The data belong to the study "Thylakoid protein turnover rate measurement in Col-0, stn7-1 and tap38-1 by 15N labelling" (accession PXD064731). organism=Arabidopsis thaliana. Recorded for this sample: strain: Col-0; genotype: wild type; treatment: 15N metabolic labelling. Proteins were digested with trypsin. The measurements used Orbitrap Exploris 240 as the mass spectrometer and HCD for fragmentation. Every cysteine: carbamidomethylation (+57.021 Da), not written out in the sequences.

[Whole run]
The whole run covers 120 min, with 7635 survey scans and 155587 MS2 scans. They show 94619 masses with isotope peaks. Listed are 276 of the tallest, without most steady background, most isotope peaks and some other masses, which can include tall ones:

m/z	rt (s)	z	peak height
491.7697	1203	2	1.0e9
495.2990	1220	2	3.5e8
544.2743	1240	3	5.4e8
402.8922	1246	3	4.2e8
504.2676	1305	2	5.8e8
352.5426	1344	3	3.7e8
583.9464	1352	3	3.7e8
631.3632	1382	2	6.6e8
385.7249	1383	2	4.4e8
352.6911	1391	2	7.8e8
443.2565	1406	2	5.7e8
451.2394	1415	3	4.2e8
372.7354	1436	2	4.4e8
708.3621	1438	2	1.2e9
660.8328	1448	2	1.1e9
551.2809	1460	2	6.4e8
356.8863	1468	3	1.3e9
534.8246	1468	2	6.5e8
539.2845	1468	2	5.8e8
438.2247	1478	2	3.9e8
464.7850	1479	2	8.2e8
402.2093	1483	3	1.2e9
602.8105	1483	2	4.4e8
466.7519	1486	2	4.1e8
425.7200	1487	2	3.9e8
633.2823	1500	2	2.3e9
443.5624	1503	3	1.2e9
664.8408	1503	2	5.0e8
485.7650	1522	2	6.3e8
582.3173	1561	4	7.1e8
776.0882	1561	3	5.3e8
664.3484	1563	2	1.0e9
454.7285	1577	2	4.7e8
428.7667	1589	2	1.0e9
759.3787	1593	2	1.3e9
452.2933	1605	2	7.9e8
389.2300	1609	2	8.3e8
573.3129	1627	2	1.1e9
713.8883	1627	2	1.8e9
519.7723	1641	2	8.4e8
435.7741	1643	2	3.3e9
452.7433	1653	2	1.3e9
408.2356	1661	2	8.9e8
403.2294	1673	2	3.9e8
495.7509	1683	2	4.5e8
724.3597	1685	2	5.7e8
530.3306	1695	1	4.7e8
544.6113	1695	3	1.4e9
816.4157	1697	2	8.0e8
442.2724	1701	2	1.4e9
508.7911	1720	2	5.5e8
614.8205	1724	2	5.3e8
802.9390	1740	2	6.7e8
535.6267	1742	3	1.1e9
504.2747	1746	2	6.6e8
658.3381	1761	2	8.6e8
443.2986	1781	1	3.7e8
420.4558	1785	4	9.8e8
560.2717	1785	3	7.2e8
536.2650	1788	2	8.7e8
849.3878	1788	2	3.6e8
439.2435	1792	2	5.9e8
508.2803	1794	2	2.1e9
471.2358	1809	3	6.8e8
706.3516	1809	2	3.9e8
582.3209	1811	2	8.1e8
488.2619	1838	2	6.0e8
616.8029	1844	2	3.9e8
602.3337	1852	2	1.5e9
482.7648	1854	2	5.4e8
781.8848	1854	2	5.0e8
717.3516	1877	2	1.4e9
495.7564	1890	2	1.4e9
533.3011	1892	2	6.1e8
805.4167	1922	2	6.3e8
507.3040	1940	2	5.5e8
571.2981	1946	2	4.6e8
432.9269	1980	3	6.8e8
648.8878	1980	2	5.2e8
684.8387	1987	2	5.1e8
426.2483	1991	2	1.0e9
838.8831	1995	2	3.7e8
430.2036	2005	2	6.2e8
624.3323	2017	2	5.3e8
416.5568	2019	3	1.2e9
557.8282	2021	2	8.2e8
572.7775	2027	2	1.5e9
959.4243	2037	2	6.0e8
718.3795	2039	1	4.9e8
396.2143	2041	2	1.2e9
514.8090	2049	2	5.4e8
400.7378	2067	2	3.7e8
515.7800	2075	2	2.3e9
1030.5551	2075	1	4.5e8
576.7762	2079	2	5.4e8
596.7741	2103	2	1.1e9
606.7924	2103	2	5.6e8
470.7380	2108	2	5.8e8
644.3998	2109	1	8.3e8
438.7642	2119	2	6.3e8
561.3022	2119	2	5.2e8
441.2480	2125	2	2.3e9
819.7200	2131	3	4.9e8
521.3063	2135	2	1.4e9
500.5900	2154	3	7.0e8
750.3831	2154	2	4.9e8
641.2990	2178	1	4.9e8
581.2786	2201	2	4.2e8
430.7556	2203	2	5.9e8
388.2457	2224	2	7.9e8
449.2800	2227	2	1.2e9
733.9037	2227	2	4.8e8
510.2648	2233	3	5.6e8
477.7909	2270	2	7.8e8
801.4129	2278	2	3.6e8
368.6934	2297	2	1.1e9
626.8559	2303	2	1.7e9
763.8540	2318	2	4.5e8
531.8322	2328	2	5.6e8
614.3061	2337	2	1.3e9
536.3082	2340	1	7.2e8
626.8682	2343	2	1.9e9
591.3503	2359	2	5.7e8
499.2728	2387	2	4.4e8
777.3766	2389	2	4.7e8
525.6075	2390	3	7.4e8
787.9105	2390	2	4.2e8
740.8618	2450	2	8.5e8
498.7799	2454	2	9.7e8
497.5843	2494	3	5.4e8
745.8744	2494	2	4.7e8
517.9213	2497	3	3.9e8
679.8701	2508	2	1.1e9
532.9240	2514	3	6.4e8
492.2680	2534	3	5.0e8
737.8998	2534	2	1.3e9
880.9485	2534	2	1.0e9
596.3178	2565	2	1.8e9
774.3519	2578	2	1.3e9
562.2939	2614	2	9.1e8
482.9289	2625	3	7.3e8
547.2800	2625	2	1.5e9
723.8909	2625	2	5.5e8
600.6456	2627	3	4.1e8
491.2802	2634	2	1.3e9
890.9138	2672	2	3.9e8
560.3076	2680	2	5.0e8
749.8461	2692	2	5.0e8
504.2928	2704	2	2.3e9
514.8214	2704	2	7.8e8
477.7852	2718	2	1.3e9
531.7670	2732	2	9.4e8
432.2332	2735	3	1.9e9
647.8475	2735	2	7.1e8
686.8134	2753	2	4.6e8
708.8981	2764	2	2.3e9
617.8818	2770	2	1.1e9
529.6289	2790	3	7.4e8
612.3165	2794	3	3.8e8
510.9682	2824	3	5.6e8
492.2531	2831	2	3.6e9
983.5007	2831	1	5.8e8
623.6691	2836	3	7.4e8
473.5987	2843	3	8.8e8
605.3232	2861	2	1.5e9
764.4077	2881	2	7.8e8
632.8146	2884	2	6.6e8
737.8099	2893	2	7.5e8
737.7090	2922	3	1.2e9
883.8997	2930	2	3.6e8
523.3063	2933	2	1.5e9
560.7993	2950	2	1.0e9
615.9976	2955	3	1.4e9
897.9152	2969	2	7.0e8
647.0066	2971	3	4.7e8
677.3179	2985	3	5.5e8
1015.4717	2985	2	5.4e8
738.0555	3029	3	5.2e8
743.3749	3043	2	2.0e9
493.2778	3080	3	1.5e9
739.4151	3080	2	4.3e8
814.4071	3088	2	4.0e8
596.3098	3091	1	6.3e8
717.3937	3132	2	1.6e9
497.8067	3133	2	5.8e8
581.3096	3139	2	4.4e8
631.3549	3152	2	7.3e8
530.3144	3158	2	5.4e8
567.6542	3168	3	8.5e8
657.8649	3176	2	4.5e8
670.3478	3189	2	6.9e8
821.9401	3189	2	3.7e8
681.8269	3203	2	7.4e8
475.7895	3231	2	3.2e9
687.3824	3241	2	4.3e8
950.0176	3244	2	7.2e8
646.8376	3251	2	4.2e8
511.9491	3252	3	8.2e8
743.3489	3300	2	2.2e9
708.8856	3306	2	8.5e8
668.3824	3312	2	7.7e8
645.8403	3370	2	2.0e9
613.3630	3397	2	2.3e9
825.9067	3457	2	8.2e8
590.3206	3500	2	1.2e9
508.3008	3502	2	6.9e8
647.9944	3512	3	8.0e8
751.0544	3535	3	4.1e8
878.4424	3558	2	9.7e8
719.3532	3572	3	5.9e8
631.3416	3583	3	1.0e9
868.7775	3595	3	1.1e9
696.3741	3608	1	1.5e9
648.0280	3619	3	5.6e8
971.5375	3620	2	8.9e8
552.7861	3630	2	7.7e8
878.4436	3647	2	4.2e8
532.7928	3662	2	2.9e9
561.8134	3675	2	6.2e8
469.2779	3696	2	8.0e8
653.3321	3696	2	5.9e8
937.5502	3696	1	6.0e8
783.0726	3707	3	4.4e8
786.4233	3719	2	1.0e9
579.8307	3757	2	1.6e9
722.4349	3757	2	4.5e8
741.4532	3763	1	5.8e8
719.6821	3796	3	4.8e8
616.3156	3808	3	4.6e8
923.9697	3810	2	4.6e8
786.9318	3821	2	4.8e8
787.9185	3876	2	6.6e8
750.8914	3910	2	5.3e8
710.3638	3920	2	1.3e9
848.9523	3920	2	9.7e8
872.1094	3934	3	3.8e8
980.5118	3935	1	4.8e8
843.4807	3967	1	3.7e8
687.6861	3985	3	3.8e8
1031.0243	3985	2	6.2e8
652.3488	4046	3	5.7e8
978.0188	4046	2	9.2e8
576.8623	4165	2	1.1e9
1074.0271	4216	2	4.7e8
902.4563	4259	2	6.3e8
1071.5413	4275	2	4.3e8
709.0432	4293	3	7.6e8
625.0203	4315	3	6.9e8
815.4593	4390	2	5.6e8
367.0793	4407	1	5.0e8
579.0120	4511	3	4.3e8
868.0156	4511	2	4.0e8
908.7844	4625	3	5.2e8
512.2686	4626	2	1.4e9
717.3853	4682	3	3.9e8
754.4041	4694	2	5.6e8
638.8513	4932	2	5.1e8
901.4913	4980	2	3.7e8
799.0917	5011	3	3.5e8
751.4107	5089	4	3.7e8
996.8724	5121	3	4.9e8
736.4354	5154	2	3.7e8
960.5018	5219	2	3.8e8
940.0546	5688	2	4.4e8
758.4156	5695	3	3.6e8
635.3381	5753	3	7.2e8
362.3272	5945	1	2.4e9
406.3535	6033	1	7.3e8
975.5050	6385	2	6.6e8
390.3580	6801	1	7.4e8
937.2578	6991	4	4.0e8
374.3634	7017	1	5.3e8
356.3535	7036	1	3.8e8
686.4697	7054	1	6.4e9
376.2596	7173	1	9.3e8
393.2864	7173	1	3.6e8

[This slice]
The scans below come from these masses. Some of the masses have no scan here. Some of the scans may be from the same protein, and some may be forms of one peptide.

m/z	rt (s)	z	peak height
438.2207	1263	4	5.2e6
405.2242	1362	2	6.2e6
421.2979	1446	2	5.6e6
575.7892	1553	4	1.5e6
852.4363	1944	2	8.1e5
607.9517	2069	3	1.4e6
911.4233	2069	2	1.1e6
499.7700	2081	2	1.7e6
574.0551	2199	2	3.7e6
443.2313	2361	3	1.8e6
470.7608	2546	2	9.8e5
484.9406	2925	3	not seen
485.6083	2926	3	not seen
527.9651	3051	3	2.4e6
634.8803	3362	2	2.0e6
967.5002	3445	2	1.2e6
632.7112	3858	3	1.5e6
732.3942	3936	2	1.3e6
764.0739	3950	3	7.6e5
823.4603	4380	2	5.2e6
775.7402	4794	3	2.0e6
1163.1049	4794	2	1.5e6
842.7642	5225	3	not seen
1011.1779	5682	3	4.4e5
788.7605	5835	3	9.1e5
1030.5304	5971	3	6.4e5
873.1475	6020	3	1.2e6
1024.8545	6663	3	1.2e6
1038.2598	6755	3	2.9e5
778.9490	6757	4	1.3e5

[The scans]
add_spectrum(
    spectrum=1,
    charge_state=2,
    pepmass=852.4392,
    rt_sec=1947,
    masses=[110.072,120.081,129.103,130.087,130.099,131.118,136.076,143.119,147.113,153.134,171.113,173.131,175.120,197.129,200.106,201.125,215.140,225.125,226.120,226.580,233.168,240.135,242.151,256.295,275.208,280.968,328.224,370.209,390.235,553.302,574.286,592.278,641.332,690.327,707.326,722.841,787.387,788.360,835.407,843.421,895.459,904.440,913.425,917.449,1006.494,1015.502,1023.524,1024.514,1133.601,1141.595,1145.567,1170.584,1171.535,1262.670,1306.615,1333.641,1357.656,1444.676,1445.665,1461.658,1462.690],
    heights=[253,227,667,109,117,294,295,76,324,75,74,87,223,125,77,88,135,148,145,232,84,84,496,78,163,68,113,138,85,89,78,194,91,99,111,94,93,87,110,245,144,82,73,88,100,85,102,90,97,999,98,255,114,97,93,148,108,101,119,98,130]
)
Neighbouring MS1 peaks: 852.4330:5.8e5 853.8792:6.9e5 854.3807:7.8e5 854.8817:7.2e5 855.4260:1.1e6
Proposed peptide: LQQYFQNLDYDKK with an M+1 precursor
ID confidence: firm
From: Iron-sulfur cluster assembly SufBD family protein ABCI8, chloroplastic (ABCI8, Q9ZS97)
Annotation: Imm-F (120.08), y1-H2O (129.10), y1-NH3 (130.09), Imm-Y (136.08), y1 (147.11), b2-NH3 (225.13), b2 (242.15), y2 (275.21), b3 (370.21), y3 (390.24), y4 (553.30), y11-NH3^2 (722.84), prec-NH3^2 (843.42), y7 (895.46), b7-H2O (904.44), y8-NH3 (1006.49), y8 (1023.52), y9 (1170.58), y10 (1333.64), y11-NH3 (1444.68)

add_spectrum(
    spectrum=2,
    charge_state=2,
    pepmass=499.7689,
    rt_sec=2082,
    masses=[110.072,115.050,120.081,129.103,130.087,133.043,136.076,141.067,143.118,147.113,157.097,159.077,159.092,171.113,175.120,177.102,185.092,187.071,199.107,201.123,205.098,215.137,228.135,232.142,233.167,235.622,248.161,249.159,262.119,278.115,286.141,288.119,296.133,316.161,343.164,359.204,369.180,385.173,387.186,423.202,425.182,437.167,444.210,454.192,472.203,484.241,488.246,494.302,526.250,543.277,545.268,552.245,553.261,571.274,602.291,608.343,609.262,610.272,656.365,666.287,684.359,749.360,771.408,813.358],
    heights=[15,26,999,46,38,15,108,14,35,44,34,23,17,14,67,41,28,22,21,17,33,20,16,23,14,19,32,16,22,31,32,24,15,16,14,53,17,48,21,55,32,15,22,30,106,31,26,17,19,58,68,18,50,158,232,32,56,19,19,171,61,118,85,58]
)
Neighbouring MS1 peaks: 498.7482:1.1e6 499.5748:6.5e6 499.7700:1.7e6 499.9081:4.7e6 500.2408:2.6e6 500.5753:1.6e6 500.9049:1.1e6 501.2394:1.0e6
Proposed peptide: GGIYNFVTK
ID confidence: firm
From: Iron-sulfur cluster assembly SufBD family protein ABCI8, chloroplastic (ABCI8, Q9ZS97)
Annotation: b2 (115.05), Imm-F (120.08), y1-H2O (129.10), y1-NH3 (130.09), Imm-Y (136.08), y1 (147.11), b3 (228.14), y2 (248.16), int. YNF (425.18), y4 (494.30), y5 (608.34), y6 (771.41)

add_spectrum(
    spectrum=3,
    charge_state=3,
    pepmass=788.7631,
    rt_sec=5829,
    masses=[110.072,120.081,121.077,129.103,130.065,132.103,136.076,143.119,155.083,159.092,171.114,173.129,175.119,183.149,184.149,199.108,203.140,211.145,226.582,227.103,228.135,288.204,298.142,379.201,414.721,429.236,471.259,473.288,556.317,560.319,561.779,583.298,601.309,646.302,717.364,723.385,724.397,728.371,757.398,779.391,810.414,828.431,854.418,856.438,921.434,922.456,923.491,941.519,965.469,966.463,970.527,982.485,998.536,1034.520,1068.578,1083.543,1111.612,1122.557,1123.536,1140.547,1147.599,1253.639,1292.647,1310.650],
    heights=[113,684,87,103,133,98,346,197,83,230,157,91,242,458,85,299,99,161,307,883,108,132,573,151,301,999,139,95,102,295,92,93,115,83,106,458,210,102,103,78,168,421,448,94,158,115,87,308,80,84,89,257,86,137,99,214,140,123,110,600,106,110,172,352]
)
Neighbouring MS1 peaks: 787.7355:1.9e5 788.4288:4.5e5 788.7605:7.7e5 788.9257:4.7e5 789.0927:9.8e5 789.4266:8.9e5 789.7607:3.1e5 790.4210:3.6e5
Proposed peptide: PISATMVGALLGLGTQMYSNALR
ID confidence: tentative
Alternatives: PLSATMVGALLGLGTQMYSNALR (tentative)
The I/L forms fit the peaks equally well.
From: Uncharacterized protein (AN1_LOCUS18740, A0A654FR33)
Annotation under the best match: Imm-Y (136.08), int. LG-CO (143.12), int. LG (171.11), y1 (175.12), a2 (183.15), b2 (211.15), int. VGA (228.14), y2 (288.20), y4 (473.29), y5 (560.32), y10-H2O^2 (561.78), b6-H2O (583.30), b6 (601.31), y6 (723.39), b8 (757.40), b9-H2O (810.41), b9 (828.43), y7 (854.42), b10-H2O (923.49), b10 (941.52), y8-NH3 (965.47), y8 (982.49), y19^2 (998.54), y21-H2O^2 (1068.58), y9 (1083.54), b12 (1111.61), y10-H2O (1122.56), y10-NH3 (1123.54), y10 (1140.55), y11 (1253.64), y12-H2O (1292.65), y12 (1310.65)

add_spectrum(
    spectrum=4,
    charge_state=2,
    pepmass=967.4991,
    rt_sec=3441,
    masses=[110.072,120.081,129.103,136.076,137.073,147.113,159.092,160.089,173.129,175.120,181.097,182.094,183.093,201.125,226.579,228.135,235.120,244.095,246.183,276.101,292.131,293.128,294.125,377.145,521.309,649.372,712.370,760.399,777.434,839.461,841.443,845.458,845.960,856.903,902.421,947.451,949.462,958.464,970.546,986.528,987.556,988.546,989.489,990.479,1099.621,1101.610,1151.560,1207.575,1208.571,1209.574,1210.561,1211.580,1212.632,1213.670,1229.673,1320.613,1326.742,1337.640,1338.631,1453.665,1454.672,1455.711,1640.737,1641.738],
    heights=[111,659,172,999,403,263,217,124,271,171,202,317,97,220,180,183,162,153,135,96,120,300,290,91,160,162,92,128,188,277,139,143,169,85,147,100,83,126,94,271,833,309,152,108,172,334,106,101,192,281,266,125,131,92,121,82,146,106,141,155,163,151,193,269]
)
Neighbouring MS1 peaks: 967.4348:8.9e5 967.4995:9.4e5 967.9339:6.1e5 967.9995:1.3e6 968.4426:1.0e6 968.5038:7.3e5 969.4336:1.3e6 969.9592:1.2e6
Proposed peptide: SLFNDQQNPIQQFQVK
ID confidence: firm
From: Chloroplastic import inner membrane translocase subunit HP30-1 (HP30-1, Q9SCK3)
Annotation: Imm-F (120.08), y1-H2O (129.10), y1 (147.11), a2 (173.13), b2 (201.13), y2 (246.18), int. FND (377.15), y4 (521.31), y5 (649.37), y6-NH3 (760.40), y6 (777.43), y8-NH3 (970.55), y8 (987.56), y9 (1101.61), y10-NH3 (1212.63), y10 (1229.67), y12-NH3 (1455.71)

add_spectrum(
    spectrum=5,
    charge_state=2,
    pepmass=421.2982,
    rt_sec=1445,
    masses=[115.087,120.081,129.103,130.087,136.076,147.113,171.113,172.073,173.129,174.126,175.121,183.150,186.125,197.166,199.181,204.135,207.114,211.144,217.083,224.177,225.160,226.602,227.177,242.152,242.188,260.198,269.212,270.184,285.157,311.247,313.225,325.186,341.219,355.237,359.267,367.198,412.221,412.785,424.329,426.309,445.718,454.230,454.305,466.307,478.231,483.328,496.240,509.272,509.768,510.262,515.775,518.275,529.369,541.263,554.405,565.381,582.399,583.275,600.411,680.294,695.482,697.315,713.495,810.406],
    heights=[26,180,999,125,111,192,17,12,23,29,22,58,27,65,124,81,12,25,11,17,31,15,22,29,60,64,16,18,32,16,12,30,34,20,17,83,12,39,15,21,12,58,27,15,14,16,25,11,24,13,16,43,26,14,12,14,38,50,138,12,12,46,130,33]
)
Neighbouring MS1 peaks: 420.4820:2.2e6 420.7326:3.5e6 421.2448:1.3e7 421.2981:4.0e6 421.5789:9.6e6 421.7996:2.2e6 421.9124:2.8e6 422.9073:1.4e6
Proposed peptide: KLAGLVLK
ID confidence: firm
From: Importin subunit beta-1 (KPNB1, Q9FJD4)
Annotation: y1-H2O (129.10), y1-NH3 (130.09), y1 (147.11), b2-H2O (224.18), b2-NH3 (225.16), int. LAG (242.15), b2 (242.19), y2 (260.20), int. GLV (270.18), b3 (313.23), int. AGLV (341.22), int. LAGL (355.24), y3 (359.27), prec-NH3^2 (412.79), b5-NH3 (466.31), b5 (483.33), y5 (529.37), a6 (554.41), b6 (582.40), y6 (600.41), b7 (695.48), y7 (713.50)

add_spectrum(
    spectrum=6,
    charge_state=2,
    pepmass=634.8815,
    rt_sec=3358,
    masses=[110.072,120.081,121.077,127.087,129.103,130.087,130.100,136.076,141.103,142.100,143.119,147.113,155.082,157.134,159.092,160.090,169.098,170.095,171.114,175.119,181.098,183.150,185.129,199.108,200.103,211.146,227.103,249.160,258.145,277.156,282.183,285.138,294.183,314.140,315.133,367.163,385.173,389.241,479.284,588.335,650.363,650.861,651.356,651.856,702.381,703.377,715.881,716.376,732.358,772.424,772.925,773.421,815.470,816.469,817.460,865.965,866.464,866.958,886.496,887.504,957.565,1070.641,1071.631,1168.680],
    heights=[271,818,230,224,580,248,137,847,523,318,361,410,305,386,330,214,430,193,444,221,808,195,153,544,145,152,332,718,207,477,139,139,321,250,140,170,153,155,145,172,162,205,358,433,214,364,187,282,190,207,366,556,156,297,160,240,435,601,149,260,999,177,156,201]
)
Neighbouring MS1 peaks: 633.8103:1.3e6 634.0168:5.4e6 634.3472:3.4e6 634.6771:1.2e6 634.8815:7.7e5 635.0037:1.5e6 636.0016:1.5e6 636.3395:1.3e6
Proposed peptide: PTLPLLTDSALK
ID confidence: fair
From: Chloroplastic import inner membrane translocase subunit HP30-1 (HP30-1, Q9SCK3), if the peptide is right
Annotation: y1-H2O (129.10), y1-NH3 (130.09), y1 (147.11), a2 (171.11), b2-H2O (181.10), b2 (199.11), b3-H2O (294.18), y9^2 (479.28), y9 (957.57), y10 (1070.64)

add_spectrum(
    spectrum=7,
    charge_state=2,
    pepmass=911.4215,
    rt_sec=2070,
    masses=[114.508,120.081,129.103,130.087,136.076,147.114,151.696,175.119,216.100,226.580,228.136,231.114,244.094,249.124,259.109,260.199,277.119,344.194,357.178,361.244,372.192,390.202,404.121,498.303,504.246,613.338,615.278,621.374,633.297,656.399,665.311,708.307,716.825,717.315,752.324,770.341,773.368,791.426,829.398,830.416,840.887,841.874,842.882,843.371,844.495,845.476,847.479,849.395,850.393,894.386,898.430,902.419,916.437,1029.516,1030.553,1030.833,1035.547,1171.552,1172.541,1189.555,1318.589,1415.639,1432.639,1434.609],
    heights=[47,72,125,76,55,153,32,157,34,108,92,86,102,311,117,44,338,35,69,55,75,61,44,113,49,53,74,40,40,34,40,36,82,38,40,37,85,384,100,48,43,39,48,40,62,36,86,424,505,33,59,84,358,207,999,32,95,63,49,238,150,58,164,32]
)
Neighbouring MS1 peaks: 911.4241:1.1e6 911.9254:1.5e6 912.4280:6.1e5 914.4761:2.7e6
Proposed peptide: EFLNECLSSEDHTIK
ID confidence: firm
From: Importin subunit beta-1 (KPNB1, Q9FJD4)
Annotation: Imm-F (120.08), y1-H2O (129.10), y1-NH3 (130.09), y1 (147.11), int. NE-CO (216.10), int. LN (228.14), int. NE (244.09), a2 (249.12), b2-H2O (259.11), y2 (260.20), b2 (277.12), int. LNE (357.18), y3 (361.24), b3-H2O (372.19), b3 (390.20), int. NEC (404.12), y4 (498.30), b4 (504.25), y5 (613.34), b5-H2O (615.28), b5 (633.30), y12-NH3^2 (708.31), y12^2 (716.83), y13^2 (773.37), y7 (829.40), y8-H2O (898.43), prec-H2O^2 (902.42), y8 (916.44), y9 (1029.52), y10-H2O (1171.55), y10-NH3 (1172.54), y10 (1189.56), y11 (1318.59), y12 (1432.64)

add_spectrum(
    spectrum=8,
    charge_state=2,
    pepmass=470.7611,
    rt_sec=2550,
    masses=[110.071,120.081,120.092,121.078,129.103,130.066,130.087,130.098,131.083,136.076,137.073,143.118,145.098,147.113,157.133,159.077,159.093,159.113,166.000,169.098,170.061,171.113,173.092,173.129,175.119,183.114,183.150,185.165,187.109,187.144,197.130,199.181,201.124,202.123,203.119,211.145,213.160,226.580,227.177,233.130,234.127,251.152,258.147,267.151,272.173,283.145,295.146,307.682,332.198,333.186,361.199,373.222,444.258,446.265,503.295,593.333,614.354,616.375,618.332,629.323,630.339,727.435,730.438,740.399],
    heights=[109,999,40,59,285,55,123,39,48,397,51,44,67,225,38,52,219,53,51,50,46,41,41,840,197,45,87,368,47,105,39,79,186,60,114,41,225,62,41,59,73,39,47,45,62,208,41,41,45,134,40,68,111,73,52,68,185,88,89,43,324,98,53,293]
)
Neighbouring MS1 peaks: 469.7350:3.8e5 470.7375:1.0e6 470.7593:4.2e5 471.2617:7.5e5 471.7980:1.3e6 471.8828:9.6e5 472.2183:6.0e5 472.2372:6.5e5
Proposed peptide: TVFFLGEK
ID confidence: fair
From: Sucrose-phosphate synthase 4 (SPS4, F4JLK2), if the peptide is right
Annotation: Imm-F (120.08), y1-H2O (129.10), y1-NH3 (130.09), y1 (147.11), a2 (173.13), b2-H2O (183.11), b2 (201.12), y2-H2O (258.15), y4 (446.27), y5 (593.33), y6 (740.40)

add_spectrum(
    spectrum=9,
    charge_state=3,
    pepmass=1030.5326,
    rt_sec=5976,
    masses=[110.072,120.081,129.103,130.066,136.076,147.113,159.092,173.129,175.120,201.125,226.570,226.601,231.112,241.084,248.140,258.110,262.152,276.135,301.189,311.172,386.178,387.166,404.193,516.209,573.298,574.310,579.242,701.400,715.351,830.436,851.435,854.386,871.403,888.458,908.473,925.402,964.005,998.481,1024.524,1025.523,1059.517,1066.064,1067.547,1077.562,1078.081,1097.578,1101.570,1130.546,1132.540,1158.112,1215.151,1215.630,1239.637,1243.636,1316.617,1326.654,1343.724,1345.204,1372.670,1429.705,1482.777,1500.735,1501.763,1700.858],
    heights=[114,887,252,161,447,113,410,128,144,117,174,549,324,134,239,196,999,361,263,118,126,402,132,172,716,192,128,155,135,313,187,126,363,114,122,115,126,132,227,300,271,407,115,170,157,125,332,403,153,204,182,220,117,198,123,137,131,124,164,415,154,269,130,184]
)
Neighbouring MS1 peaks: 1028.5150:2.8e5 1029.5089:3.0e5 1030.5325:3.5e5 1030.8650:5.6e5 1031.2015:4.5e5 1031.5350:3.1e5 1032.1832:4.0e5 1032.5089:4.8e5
Proposed peptide: QFQEQNLAGFLLSLAGELANDEKPVDSR
ID confidence: firm
From: Importin subunit beta-1 (KPNB1, Q9FJD4)
Annotation: Imm-F (120.08), int. LS-CO (173.13), y1 (175.12), int. LS (201.13), a2 (248.14), int. QE (258.11), y2 (262.15), b2 (276.14), b3-H2O (386.18), b3-NH3 (387.17), b3 (404.19), b4-NH3 (516.21), y5 (573.30), y6 (701.40), y13^2 (715.35), y7 (830.44), b7-NH3 (871.40), y18^2 (964.01), b9-H2O (998.48), prec-H2O^3 (1024.52), y9 (1059.52), y20^2 (1066.06), y21^2 (1101.57), y10 (1130.55), y22^2 (1158.11), y23^2 (1215.15), y11 (1243.64), y12 (1372.67), y13 (1429.71), y14 (1500.74), y16 (1700.86)

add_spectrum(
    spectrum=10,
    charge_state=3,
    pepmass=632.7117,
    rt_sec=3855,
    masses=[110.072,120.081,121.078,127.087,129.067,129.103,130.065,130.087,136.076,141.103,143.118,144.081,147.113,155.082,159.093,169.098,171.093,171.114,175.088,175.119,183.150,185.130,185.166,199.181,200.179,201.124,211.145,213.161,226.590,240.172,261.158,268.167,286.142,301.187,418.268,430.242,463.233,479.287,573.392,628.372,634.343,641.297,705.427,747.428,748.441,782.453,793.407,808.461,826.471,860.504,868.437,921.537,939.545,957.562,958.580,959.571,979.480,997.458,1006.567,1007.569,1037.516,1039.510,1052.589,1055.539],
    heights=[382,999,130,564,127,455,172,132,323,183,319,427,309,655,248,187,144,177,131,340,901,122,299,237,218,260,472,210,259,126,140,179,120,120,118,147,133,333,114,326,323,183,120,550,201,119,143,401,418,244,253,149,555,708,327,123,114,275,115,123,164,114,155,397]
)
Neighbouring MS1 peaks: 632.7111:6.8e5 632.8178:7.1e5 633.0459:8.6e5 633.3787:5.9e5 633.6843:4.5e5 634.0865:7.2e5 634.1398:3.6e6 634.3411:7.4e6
Proposed peptide: KGLLTDPTLPLLTDSALK
ID confidence: good
From: Chloroplastic import inner membrane translocase subunit HP30-1 (HP30-1, Q9SCK3)
Annotation: y1-H2O (129.10), y1-NH3 (130.09), b3-H2O^2 (141.10), y1 (147.11), b2-NH3 (169.10), y4-NH3^2 (201.12), y4 (418.27), y9^2 (479.29), b6 (628.37), y6 (634.34), y7 (747.43), b8-H2O (808.46), b8 (826.47), y8 (860.50), b9-H2O (921.54), b9 (939.55), y9 (957.56)

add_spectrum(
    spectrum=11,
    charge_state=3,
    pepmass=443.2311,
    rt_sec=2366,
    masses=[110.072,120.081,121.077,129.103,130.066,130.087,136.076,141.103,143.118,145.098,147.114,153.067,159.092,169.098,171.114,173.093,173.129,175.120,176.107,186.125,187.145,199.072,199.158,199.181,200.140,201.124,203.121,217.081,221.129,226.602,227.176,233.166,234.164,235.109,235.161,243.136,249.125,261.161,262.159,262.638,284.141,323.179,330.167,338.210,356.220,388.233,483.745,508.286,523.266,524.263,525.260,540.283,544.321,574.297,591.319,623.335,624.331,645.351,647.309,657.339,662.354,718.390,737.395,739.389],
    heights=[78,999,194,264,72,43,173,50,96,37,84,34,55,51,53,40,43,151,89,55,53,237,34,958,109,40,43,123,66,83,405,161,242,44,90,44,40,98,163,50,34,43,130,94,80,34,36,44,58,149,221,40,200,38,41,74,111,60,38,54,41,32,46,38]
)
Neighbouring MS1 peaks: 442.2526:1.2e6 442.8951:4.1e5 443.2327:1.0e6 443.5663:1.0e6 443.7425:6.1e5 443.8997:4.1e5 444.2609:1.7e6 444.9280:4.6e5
Proposed peptide: FTLGTYHIYGR
ID confidence: firm
From: SIT4 phosphatase-associated family protein (At1g30470, F4I6B2)
Annotation: Imm-H (110.07), Imm-F (120.08), Imm-Y (136.08), y1 (175.12), a2 (221.13), b2 (249.13), y5^2 (323.18), y8^2 (483.75), y4 (508.29), y9^2 (540.28), y5 (645.35)

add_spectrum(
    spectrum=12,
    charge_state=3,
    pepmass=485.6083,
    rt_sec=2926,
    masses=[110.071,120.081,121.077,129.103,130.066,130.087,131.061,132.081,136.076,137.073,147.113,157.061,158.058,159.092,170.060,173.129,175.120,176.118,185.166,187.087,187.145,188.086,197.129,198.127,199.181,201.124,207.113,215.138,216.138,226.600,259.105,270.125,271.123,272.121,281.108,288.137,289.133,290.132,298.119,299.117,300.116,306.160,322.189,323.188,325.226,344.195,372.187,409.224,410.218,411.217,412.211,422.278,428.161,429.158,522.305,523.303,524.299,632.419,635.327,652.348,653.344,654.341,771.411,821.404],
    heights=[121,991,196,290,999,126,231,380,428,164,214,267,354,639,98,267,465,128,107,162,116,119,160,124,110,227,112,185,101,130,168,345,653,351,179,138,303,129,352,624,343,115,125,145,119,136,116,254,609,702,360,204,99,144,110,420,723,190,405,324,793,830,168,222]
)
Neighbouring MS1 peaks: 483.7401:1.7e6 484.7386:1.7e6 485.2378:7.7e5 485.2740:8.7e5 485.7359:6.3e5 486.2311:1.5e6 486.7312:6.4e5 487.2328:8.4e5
Proposed peptide: KPVPPIWSEIMR with an M+2 precursor
ID confidence: firm
From: Sucrose-phosphate synthase 4 (SPS4, F4JLK2)
Annotation: Imm-W (159.09), y1 (175.12), y2-NH3 (289.13), y2 (306.16), b3 (325.23), b4 (422.28), b6 (632.42), y5 (635.33), y11-NH3^2 (654.34), y6 (821.40)

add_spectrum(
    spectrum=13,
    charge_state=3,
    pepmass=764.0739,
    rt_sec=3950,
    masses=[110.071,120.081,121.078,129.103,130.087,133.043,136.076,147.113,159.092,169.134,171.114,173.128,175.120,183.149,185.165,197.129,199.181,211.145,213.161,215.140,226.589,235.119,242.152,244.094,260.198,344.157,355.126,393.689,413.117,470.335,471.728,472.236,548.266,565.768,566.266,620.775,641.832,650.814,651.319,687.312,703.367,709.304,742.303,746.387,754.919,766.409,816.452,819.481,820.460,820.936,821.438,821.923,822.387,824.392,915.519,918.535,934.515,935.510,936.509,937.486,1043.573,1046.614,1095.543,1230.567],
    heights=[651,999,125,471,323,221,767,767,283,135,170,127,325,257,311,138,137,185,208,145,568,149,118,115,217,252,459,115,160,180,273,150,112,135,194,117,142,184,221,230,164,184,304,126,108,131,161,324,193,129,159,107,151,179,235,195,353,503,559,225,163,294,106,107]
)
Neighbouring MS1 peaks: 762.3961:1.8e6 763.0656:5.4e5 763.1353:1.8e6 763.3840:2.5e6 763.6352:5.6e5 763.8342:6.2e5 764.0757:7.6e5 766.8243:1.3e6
Proposed peptide: HPWEHVVGMGLGAVFANQLVK with an M+1 precursor
ID confidence: firm
From: Uncharacterized protein (AN1_LOCUS18740, A0A654FR33)
Annotation: Imm-H (110.07), Imm-F (120.08), y1-H2O (129.10), y1-NH3 (130.09), y1 (147.11), Imm-W (159.09), b2 (235.12), int. LGA (242.15), b5^2 (344.16), b6^2 (393.69), b8^2 (471.73), b10^2 (565.77), b10^2+i (566.27), b12^2 (650.81), b12^2+i (651.32), b5 (687.31), y7 (819.48), y8 (918.54), y10 (1046.61)

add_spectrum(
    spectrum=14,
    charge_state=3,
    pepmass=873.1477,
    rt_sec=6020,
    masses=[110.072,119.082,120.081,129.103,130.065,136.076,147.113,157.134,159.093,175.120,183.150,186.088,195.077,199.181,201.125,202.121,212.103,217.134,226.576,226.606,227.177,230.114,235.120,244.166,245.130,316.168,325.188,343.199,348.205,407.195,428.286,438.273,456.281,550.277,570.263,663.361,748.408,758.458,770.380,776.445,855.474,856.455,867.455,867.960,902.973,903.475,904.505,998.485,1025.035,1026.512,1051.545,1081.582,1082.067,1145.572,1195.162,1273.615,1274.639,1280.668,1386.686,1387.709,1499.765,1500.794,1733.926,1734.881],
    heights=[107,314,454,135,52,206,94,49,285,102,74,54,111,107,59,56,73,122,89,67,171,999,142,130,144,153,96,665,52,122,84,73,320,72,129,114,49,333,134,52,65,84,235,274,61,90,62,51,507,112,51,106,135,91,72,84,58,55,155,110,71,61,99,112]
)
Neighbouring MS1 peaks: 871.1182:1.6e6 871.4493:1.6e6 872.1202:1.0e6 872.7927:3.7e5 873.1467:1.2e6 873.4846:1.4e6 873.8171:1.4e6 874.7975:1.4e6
Proposed peptide: TQLLIPFAPHILQFLDSIYMEK
ID confidence: firm
From: Importin subunit beta-1 (KPNB1, Q9FJD4)
Annotation: Imm-H (110.07), Imm-F (120.08), y1-H2O (129.10), Imm-Y (136.08), y1 (147.11), int. LL-CO (199.18), int. SI (201.13), a2 (202.12), b2-H2O (212.10), int. PF-CO (217.13), int. LL (227.18), b2 (230.11), int. PH (235.12), int. PF (245.13), int. PFA (316.17), b3-H2O (325.19), b3 (343.20), int. PHI (348.21), y3 (407.20), a4 (428.29), b4-H2O (438.27), b4 (456.28), int. PFAPH (550.28), y4 (570.26), int. PFAPHI (663.36), y6 (770.38), y14^2 (867.46), y14^2+i (867.96), y15^2 (902.97), y15^2+i (903.48), y8 (998.49), y17^2 (1025.04), y18^2 (1081.58), y9 (1145.57), y10 (1273.62), y11 (1386.69), y12 (1499.77), y14 (1733.93)

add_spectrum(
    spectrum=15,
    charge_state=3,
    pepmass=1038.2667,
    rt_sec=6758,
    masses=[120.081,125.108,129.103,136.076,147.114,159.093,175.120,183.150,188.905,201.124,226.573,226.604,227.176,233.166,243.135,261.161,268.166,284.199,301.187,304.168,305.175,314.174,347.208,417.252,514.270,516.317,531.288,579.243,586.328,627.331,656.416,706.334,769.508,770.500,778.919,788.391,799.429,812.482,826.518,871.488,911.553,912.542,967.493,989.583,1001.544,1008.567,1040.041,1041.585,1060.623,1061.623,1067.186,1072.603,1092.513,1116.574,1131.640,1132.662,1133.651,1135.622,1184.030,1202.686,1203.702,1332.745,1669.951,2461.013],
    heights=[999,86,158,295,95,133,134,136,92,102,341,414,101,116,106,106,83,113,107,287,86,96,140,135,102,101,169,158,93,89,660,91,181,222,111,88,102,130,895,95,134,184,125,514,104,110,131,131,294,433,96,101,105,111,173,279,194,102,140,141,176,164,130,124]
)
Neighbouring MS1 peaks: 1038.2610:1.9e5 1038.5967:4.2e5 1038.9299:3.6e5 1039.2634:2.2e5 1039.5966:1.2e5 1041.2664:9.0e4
Proposed peptide: GVFINPALVEPFGLTLIEAAAYGLPIVATR
ID confidence: good
From: Sucrose-phosphate synthase 4 (SPS4, F4JLK2)
Annotation: Imm-F (120.08), a2 (129.10), Imm-Y (136.08), y1 (175.12), int. LI (227.18), int. FI-CO (233.17), int. IE (243.14), int. FI (261.16), int. GLP (268.17), int. ALV (284.20), b3 (304.17), int. IEA (314.17), y3 (347.21), b4 (417.25), b5-NH3 (514.27), b5 (531.29), y6 (656.42), y7 (769.51), b8 (812.48), y8 (826.52), b9 (911.55), y9 (989.58), y10 (1060.62), y11 (1131.64), y12 (1202.69)

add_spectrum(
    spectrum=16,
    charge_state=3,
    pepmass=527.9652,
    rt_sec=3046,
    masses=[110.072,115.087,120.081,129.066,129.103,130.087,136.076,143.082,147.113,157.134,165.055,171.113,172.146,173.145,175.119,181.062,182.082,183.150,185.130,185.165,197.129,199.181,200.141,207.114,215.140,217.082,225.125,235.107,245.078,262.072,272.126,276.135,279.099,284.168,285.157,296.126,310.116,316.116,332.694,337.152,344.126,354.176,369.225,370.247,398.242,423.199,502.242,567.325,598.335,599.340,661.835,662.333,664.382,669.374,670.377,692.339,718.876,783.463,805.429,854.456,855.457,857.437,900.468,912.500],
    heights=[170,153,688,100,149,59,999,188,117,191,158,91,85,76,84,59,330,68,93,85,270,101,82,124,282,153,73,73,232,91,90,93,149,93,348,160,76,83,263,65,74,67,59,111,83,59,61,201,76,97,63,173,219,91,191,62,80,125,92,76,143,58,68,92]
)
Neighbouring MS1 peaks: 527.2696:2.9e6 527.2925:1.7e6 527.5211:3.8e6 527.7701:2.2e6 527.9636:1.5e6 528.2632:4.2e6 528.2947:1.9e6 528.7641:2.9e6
Proposed peptide: GKFDPFLLPPTPPR
ID confidence: good
From: Protochlorophyllide-dependent translocon component 52, chloroplastic (PTC52, Q8W496)
Annotation: Imm-F (120.08), y1 (175.12), y5^2 (284.17), y6^2 (332.69), y3 (369.23), y5 (567.33), b11-H2O^2 (598.34), y6 (664.38), b6 (692.34), b7 (805.43)

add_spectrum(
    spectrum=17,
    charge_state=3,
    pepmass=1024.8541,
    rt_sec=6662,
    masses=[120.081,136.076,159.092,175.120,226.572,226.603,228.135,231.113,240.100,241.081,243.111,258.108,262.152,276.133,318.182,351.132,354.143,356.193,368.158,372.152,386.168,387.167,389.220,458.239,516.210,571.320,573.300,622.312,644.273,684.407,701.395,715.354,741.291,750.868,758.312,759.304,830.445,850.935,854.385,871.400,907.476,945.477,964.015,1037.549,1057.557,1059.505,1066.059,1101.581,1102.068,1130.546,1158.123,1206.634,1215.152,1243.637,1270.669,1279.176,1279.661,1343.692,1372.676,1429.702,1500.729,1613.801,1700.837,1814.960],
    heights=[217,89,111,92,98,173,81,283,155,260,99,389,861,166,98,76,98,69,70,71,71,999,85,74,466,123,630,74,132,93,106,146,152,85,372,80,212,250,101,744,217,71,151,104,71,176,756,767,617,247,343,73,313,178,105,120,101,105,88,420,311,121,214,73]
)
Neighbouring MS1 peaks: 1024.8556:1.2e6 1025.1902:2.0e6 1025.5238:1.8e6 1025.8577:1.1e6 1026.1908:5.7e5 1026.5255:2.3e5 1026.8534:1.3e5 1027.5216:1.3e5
Compared with scan 9, this peptide measures about 17.04 Da lighter. Recurring here: that scan's y13, y13^2, y14, y18^2, y20^2, y21^2, y22^2 and y23^2. Moved by the same mass: scan 9's b3 to 387.17.
Proposed peptide: (-17.03)-QFQEQNLAGFLLSLAGELANDEKPVDSR
ID confidence: firm
From: Importin subunit beta-1 (KPNB1, Q9FJD4)
Annotation: Imm-F (120.08), y1 (175.12), int. NL (228.14), a2 (231.11), int. QE-H2O (240.10), int. QN (243.11), int. QE (258.11), y2 (262.15), int. FQ (276.13), int. GFL (318.18), int. EQN-H2O (354.14), int. QNL (356.19), int. QEQ-H2O (368.16), int. EQN (372.15), int. QEQ (386.17), b3 (387.17), int. LAGF (389.22), y4-H2O (458.24), b4 (516.21), y5 (573.30), y11^2 (622.31), b5 (644.27), y6 (701.40), y13^2 (715.35), b6-NH3 (741.29), y14^2 (750.87), b6 (758.31), y7 (830.45), y16^2 (850.94), b7 (871.40), y17^2 (907.48), y8 (945.48), y18^2 (964.02), y19^2 (1037.55), y20-NH3^2 (1057.56), y9 (1059.51), y20^2 (1066.06), y21^2 (1101.58), y10 (1130.55), y22^2 (1158.12), y23-NH3^2 (1206.63), y23^2 (1215.15), y11 (1243.64), y24-NH3^2 (1270.67), y24^2 (1279.18), y25^2 (1343.69), b12 (1372.68), y13 (1429.70), y14 (1500.73), y15 (1613.80)

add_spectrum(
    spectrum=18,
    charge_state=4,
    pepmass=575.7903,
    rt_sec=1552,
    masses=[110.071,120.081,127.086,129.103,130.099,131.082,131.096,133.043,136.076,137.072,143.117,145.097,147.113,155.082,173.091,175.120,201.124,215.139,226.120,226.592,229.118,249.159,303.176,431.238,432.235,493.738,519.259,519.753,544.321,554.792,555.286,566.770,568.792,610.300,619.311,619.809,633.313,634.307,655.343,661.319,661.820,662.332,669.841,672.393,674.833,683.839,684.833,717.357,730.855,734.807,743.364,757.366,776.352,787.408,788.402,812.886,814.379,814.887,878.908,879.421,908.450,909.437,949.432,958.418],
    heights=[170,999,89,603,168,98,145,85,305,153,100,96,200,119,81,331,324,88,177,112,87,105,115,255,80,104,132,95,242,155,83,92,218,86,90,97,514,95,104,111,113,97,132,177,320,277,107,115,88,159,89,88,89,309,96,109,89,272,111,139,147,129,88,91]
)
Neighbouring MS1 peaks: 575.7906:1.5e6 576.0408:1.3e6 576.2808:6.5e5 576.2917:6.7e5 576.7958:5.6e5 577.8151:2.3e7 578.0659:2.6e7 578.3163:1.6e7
Proposed peptide: RHSGRPGGMTVETFDQLQQR
ID confidence: firm
From: Large ribosomal subunit protein uL13c (RPL13, Q9SYL9)
Annotation: Imm-H (110.07), Imm-F (120.08), int. PG-CO (127.09), int. PG (155.08), y1 (175.12), int. TV (201.12), int. VE (229.12), y2 (303.18), y3 (431.24), b10^2 (519.26), y4 (544.32), b11^2 (568.79), b12^2 (633.31), b13-H2O^2 (674.83), b13^2 (683.84), b14^2 (757.37), y6 (787.41), b15^2 (814.89), b16^2 (878.91)

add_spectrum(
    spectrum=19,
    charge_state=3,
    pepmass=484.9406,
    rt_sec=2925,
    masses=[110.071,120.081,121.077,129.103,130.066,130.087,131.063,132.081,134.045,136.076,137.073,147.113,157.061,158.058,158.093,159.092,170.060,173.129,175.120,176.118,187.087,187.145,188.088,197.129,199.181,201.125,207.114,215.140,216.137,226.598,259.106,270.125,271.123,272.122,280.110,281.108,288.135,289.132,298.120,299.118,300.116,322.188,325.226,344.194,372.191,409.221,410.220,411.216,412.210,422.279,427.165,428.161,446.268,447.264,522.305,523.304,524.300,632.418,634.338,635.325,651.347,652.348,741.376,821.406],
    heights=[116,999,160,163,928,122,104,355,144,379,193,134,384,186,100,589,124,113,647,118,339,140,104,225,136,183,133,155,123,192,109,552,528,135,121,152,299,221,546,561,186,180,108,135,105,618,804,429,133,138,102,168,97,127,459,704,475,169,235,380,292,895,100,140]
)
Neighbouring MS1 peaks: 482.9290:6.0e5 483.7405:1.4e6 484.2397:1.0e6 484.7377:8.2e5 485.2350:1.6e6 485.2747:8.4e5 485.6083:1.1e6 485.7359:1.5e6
Proposed peptide: KPVPPIWSEIMR
ID confidence: good
From: Sucrose-phosphate synthase 4 (SPS4, F4JLK2)
Annotation: y1-NH3 (158.09), Imm-W (159.09), y1 (175.12), y2-NH3 (289.13), b3 (325.23), b4 (422.28), b6 (632.42), y5 (635.33), y6 (821.41)

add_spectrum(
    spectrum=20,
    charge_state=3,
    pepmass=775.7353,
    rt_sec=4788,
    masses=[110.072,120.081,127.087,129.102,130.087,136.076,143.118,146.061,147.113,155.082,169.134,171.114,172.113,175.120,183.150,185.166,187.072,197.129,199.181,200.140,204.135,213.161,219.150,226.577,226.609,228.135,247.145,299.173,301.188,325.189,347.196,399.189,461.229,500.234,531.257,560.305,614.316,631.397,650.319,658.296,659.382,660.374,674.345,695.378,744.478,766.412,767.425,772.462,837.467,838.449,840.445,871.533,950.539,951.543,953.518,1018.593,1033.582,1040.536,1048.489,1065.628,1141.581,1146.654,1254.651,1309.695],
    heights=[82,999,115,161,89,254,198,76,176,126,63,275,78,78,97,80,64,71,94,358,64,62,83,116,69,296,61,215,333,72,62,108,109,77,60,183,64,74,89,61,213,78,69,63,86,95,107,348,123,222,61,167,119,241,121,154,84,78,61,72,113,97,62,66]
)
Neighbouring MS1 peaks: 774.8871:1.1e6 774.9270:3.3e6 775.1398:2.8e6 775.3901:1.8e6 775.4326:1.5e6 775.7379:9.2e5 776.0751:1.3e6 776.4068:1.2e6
Proposed peptide: NLASYTPSVDMGAFVIVVNAEK
ID confidence: firm
From: Large ribosomal subunit protein uL13c (RPL13, Q9SYL9)
Annotation: Imm-F (120.08), y1-H2O (129.10), y1-NH3 (130.09), Imm-Y (136.08), y1 (147.11), int. VI-CO (185.17), a2 (200.14), int. VI (213.16), int. FV-CO (219.15), b2 (228.14), int. FV (247.15), b3 (299.17), y3 (347.20), int. PSVD (399.19), y4 (461.23), b5-H2O (531.26), y5 (560.31), b6 (650.32), y6 (659.38), y7 (772.46), y16^2 (838.45), y8 (871.53), y9 (1018.59), y20-H2O^2 (1040.54), b10 (1048.49), y11 (1146.65)

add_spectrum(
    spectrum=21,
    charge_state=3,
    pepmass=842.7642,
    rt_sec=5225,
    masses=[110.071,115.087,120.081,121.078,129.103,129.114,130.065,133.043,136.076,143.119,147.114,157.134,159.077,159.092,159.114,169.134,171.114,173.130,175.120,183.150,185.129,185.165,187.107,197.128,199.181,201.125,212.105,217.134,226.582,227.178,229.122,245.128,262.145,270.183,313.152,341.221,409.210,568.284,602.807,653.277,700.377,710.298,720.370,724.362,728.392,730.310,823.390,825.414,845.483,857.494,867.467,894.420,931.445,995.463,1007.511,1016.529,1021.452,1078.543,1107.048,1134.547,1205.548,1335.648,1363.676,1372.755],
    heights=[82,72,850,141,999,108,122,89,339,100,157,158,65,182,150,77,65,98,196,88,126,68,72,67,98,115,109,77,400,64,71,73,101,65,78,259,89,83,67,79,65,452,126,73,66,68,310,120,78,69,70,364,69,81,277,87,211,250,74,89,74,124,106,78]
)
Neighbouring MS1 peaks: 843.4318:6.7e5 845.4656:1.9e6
Proposed peptide: SVKPPIFSCFGDIALAIGEDFDK
ID confidence: firm
From: Importin subunit beta-1 (KPNB1, Q9FJD4)
Annotation: Imm-F (120.08), y1-H2O (129.10), Imm-C(cam) (133.04), y1 (147.11), a2 (159.11), b2 (187.11), y2 (262.15), y3 (409.21), y5 (653.28), y6 (710.30), y7 (823.39), y8 (894.42), y9 (1007.51), b9 (1016.53), y10 (1078.54), b12 (1335.65), y13 (1363.68)

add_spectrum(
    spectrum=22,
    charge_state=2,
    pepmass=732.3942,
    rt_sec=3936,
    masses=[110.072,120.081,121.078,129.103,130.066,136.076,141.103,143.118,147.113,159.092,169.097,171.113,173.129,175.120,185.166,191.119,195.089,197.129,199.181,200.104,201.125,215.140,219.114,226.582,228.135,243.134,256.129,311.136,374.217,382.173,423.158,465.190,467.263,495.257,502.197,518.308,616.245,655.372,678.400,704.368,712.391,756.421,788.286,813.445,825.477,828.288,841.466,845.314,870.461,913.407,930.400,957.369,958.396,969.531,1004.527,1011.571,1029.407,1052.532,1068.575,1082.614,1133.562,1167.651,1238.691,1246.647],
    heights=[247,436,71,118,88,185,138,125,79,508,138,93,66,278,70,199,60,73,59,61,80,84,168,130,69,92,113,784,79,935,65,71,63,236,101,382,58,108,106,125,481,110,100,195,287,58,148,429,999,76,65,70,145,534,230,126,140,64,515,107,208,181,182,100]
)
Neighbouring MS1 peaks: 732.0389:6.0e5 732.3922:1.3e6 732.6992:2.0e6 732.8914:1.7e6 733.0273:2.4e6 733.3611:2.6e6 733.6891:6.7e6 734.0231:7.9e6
Proposed peptide: (-17.03)-QAQALVGGPWVQAR
ID confidence: firm
From: Chloroplastic import inner membrane translocase subunit HP30-1 (HP30-1, Q9SCK3)
Annotation: Imm-W (159.09), y1 (175.12), b3 (311.14), y3 (374.22), b4 (382.17), a5 (467.26), b5 (495.26), y6 (756.42), y7 (813.45), y8 (870.46), y9 (969.53), y10 (1082.61)

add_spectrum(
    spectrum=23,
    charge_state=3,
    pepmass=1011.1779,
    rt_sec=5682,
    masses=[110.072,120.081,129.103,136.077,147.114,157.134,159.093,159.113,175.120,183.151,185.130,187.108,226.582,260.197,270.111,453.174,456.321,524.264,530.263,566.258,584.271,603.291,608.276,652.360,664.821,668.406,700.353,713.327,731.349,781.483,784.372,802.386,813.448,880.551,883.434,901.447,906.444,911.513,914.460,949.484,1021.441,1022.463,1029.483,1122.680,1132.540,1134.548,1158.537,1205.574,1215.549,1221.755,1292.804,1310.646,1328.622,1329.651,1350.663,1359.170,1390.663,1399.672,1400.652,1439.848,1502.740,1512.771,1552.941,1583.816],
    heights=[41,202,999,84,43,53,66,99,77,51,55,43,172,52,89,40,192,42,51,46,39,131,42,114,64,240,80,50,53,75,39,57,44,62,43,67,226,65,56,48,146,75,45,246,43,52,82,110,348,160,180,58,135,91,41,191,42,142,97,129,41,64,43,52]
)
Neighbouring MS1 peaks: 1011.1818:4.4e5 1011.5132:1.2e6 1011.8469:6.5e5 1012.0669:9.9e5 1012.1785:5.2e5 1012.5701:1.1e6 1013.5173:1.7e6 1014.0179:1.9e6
Against scan 21, this peptide measures about 505.24 Da heavier. Recurring here: that scan's b2. Moved by the same mass: scan 21's y1 to 652.36 (y4 here), y3 to 914.46 (y6 here), y5 to 1158.54 (y8 here), y6 to 1215.55 (y9 here), y7 to 1328.62 (y10 here).
Proposed peptide: SVKPPIFSCFGDIALAIGEDFDKYWR
ID confidence: firm
From: Importin subunit beta-1 (KPNB1, Q9FJD4)
Annotation: Imm-F (120.08), Imm-Y (136.08), Imm-W (159.09), a2 (159.11), y1 (175.12), b2 (187.11), y3 (524.26), y9^2 (608.28), y4 (652.36), y10^2 (664.82), y11^2 (700.35), y15^2 (906.44), y6 (914.46), y7 (1029.48), y8 (1158.54), y20^2 (1205.57), y9 (1215.55), y22^2 (1310.65), y10 (1328.62), y23-NH3^2 (1350.66), y23^2 (1359.17), y11 (1399.67), b14-NH3 (1502.74), y12 (1512.77), y13 (1583.82)
Likely interfering peptide: GGSPGDLFAVIEVIPDPVLK [z=2] - y1 (147.11), y2 (260.20), y4 (456.32), b7 (584.27), y6 (668.41), y7 (781.48), y8 (880.55), b10 (901.45), y10 (1122.68), y11 (1221.76), y14 (1552.94)

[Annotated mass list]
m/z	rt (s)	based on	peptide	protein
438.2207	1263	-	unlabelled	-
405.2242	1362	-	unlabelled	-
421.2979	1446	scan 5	KLAGLVLK	KPNB1
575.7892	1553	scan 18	RHSGRPGGMTVETFDQLQQR	RPL13
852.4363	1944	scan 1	LQQYFQNLDYDKK with an M+1 precursor	ABCI8
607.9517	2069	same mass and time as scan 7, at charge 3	EFLNECLSSEDHTIK	KPNB1
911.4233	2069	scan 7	EFLNECLSSEDHTIK	KPNB1
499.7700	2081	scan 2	GGIYNFVTK	ABCI8
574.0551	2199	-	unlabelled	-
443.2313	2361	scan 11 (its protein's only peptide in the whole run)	FTLGTYHIYGR	SIT4 phosphatase-associated family protein (F4I6B2) (rests on one peptide)
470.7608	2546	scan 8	TVFFLGEK (uncertain)	SPS4, if the peptide is right
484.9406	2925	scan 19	KPVPPIWSEIMR	SPS4
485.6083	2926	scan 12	KPVPPIWSEIMR with an M+2 precursor	SPS4
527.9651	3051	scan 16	GKFDPFLLPPTPPR	PTC52
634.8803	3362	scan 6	PTLPLLTDSALK (uncertain)	HP30-1, if the peptide is right
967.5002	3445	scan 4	SLFNDQQNPIQQFQVK	HP30-1
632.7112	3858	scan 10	KGLLTDPTLPLLTDSALK	HP30-1
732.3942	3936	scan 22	(-17.03)-QAQALVGGPWVQAR	HP30-1
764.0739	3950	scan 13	HPWEHVVGMGLGAVFANQLVK with an M+1 precursor	Uncharacterized protein (A0A654FR33)
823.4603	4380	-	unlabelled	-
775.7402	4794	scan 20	NLASYTPSVDMGAFVIVVNAEK	RPL13
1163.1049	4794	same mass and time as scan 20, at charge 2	NLASYTPSVDMGAFVIVVNAEK	RPL13
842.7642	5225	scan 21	SVKPPIFSCFGDIALAIGEDFDK	KPNB1
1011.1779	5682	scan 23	SVKPPIFSCFGDIALAIGEDFDKYWR	KPNB1
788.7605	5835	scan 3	PISATMVGALLGLGTQMYSNALR (I or L uncertain)	Uncharacterized protein (A0A654FR33)
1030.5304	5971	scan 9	QFQEQNLAGFLLSLAGELANDEKPVDSR	KPNB1
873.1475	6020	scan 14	TQLLIPFAPHILQFLDSIYMEK	KPNB1
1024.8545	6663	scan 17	(-17.03)-QFQEQNLAGFLLSLAGELANDEKPVDSR	KPNB1
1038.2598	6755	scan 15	GVFINPALVEPFGLTLIEAAAYGLPIVATR	SPS4
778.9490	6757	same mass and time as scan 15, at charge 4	GVFINPALVEPFGLTLIEAAAYGLPIVATR	SPS4

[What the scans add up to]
- Scans 1 and 2: 2 peptides of Iron-sulfur cluster assembly SufBD family protein ABCI8, chloroplastic (ABCI8, Q9ZS97). These scans cover residues 81-93 and 357-365 of its 557 residues.
- Scans 3 and 13: 2 peptides of Uncharacterized protein (AN1_LOCUS18740, A0A654FR33). These scans cover residues 2-24 and 31-51 of its 120 residues.
- Scans 4, 10 and 22: 3 peptides of Chloroplastic import inner membrane translocase subunit HP30-1 (HP30-1, Q9SCK3). These scans cover residues 23-38, 99-112 and 217-234 of its 261 residues. Scan 6 may belong here too.
- Scans 5, 7, 9, 14, 17, 21 and 23: 6 peptides of Importin subunit beta-1 (KPNB1, Q9FJD4). These scans cover residues 29-64, 706-731, 782-803 and 840-854 of its 870 residues.
- Scans 12, 15 and 19: 2 peptides of Sucrose-phosphate synthase 4 (SPS4, F4JLK2). These scans cover residues 485-496 and 597-626 of its 1050 residues. Scan 8 may belong here too.
- Scans 18 and 20: 2 peptides of Large ribosomal subunit protein uL13c (RPL13, Q9SYL9). These scans cover residues 130-151 and 166-185 of its 241 residues.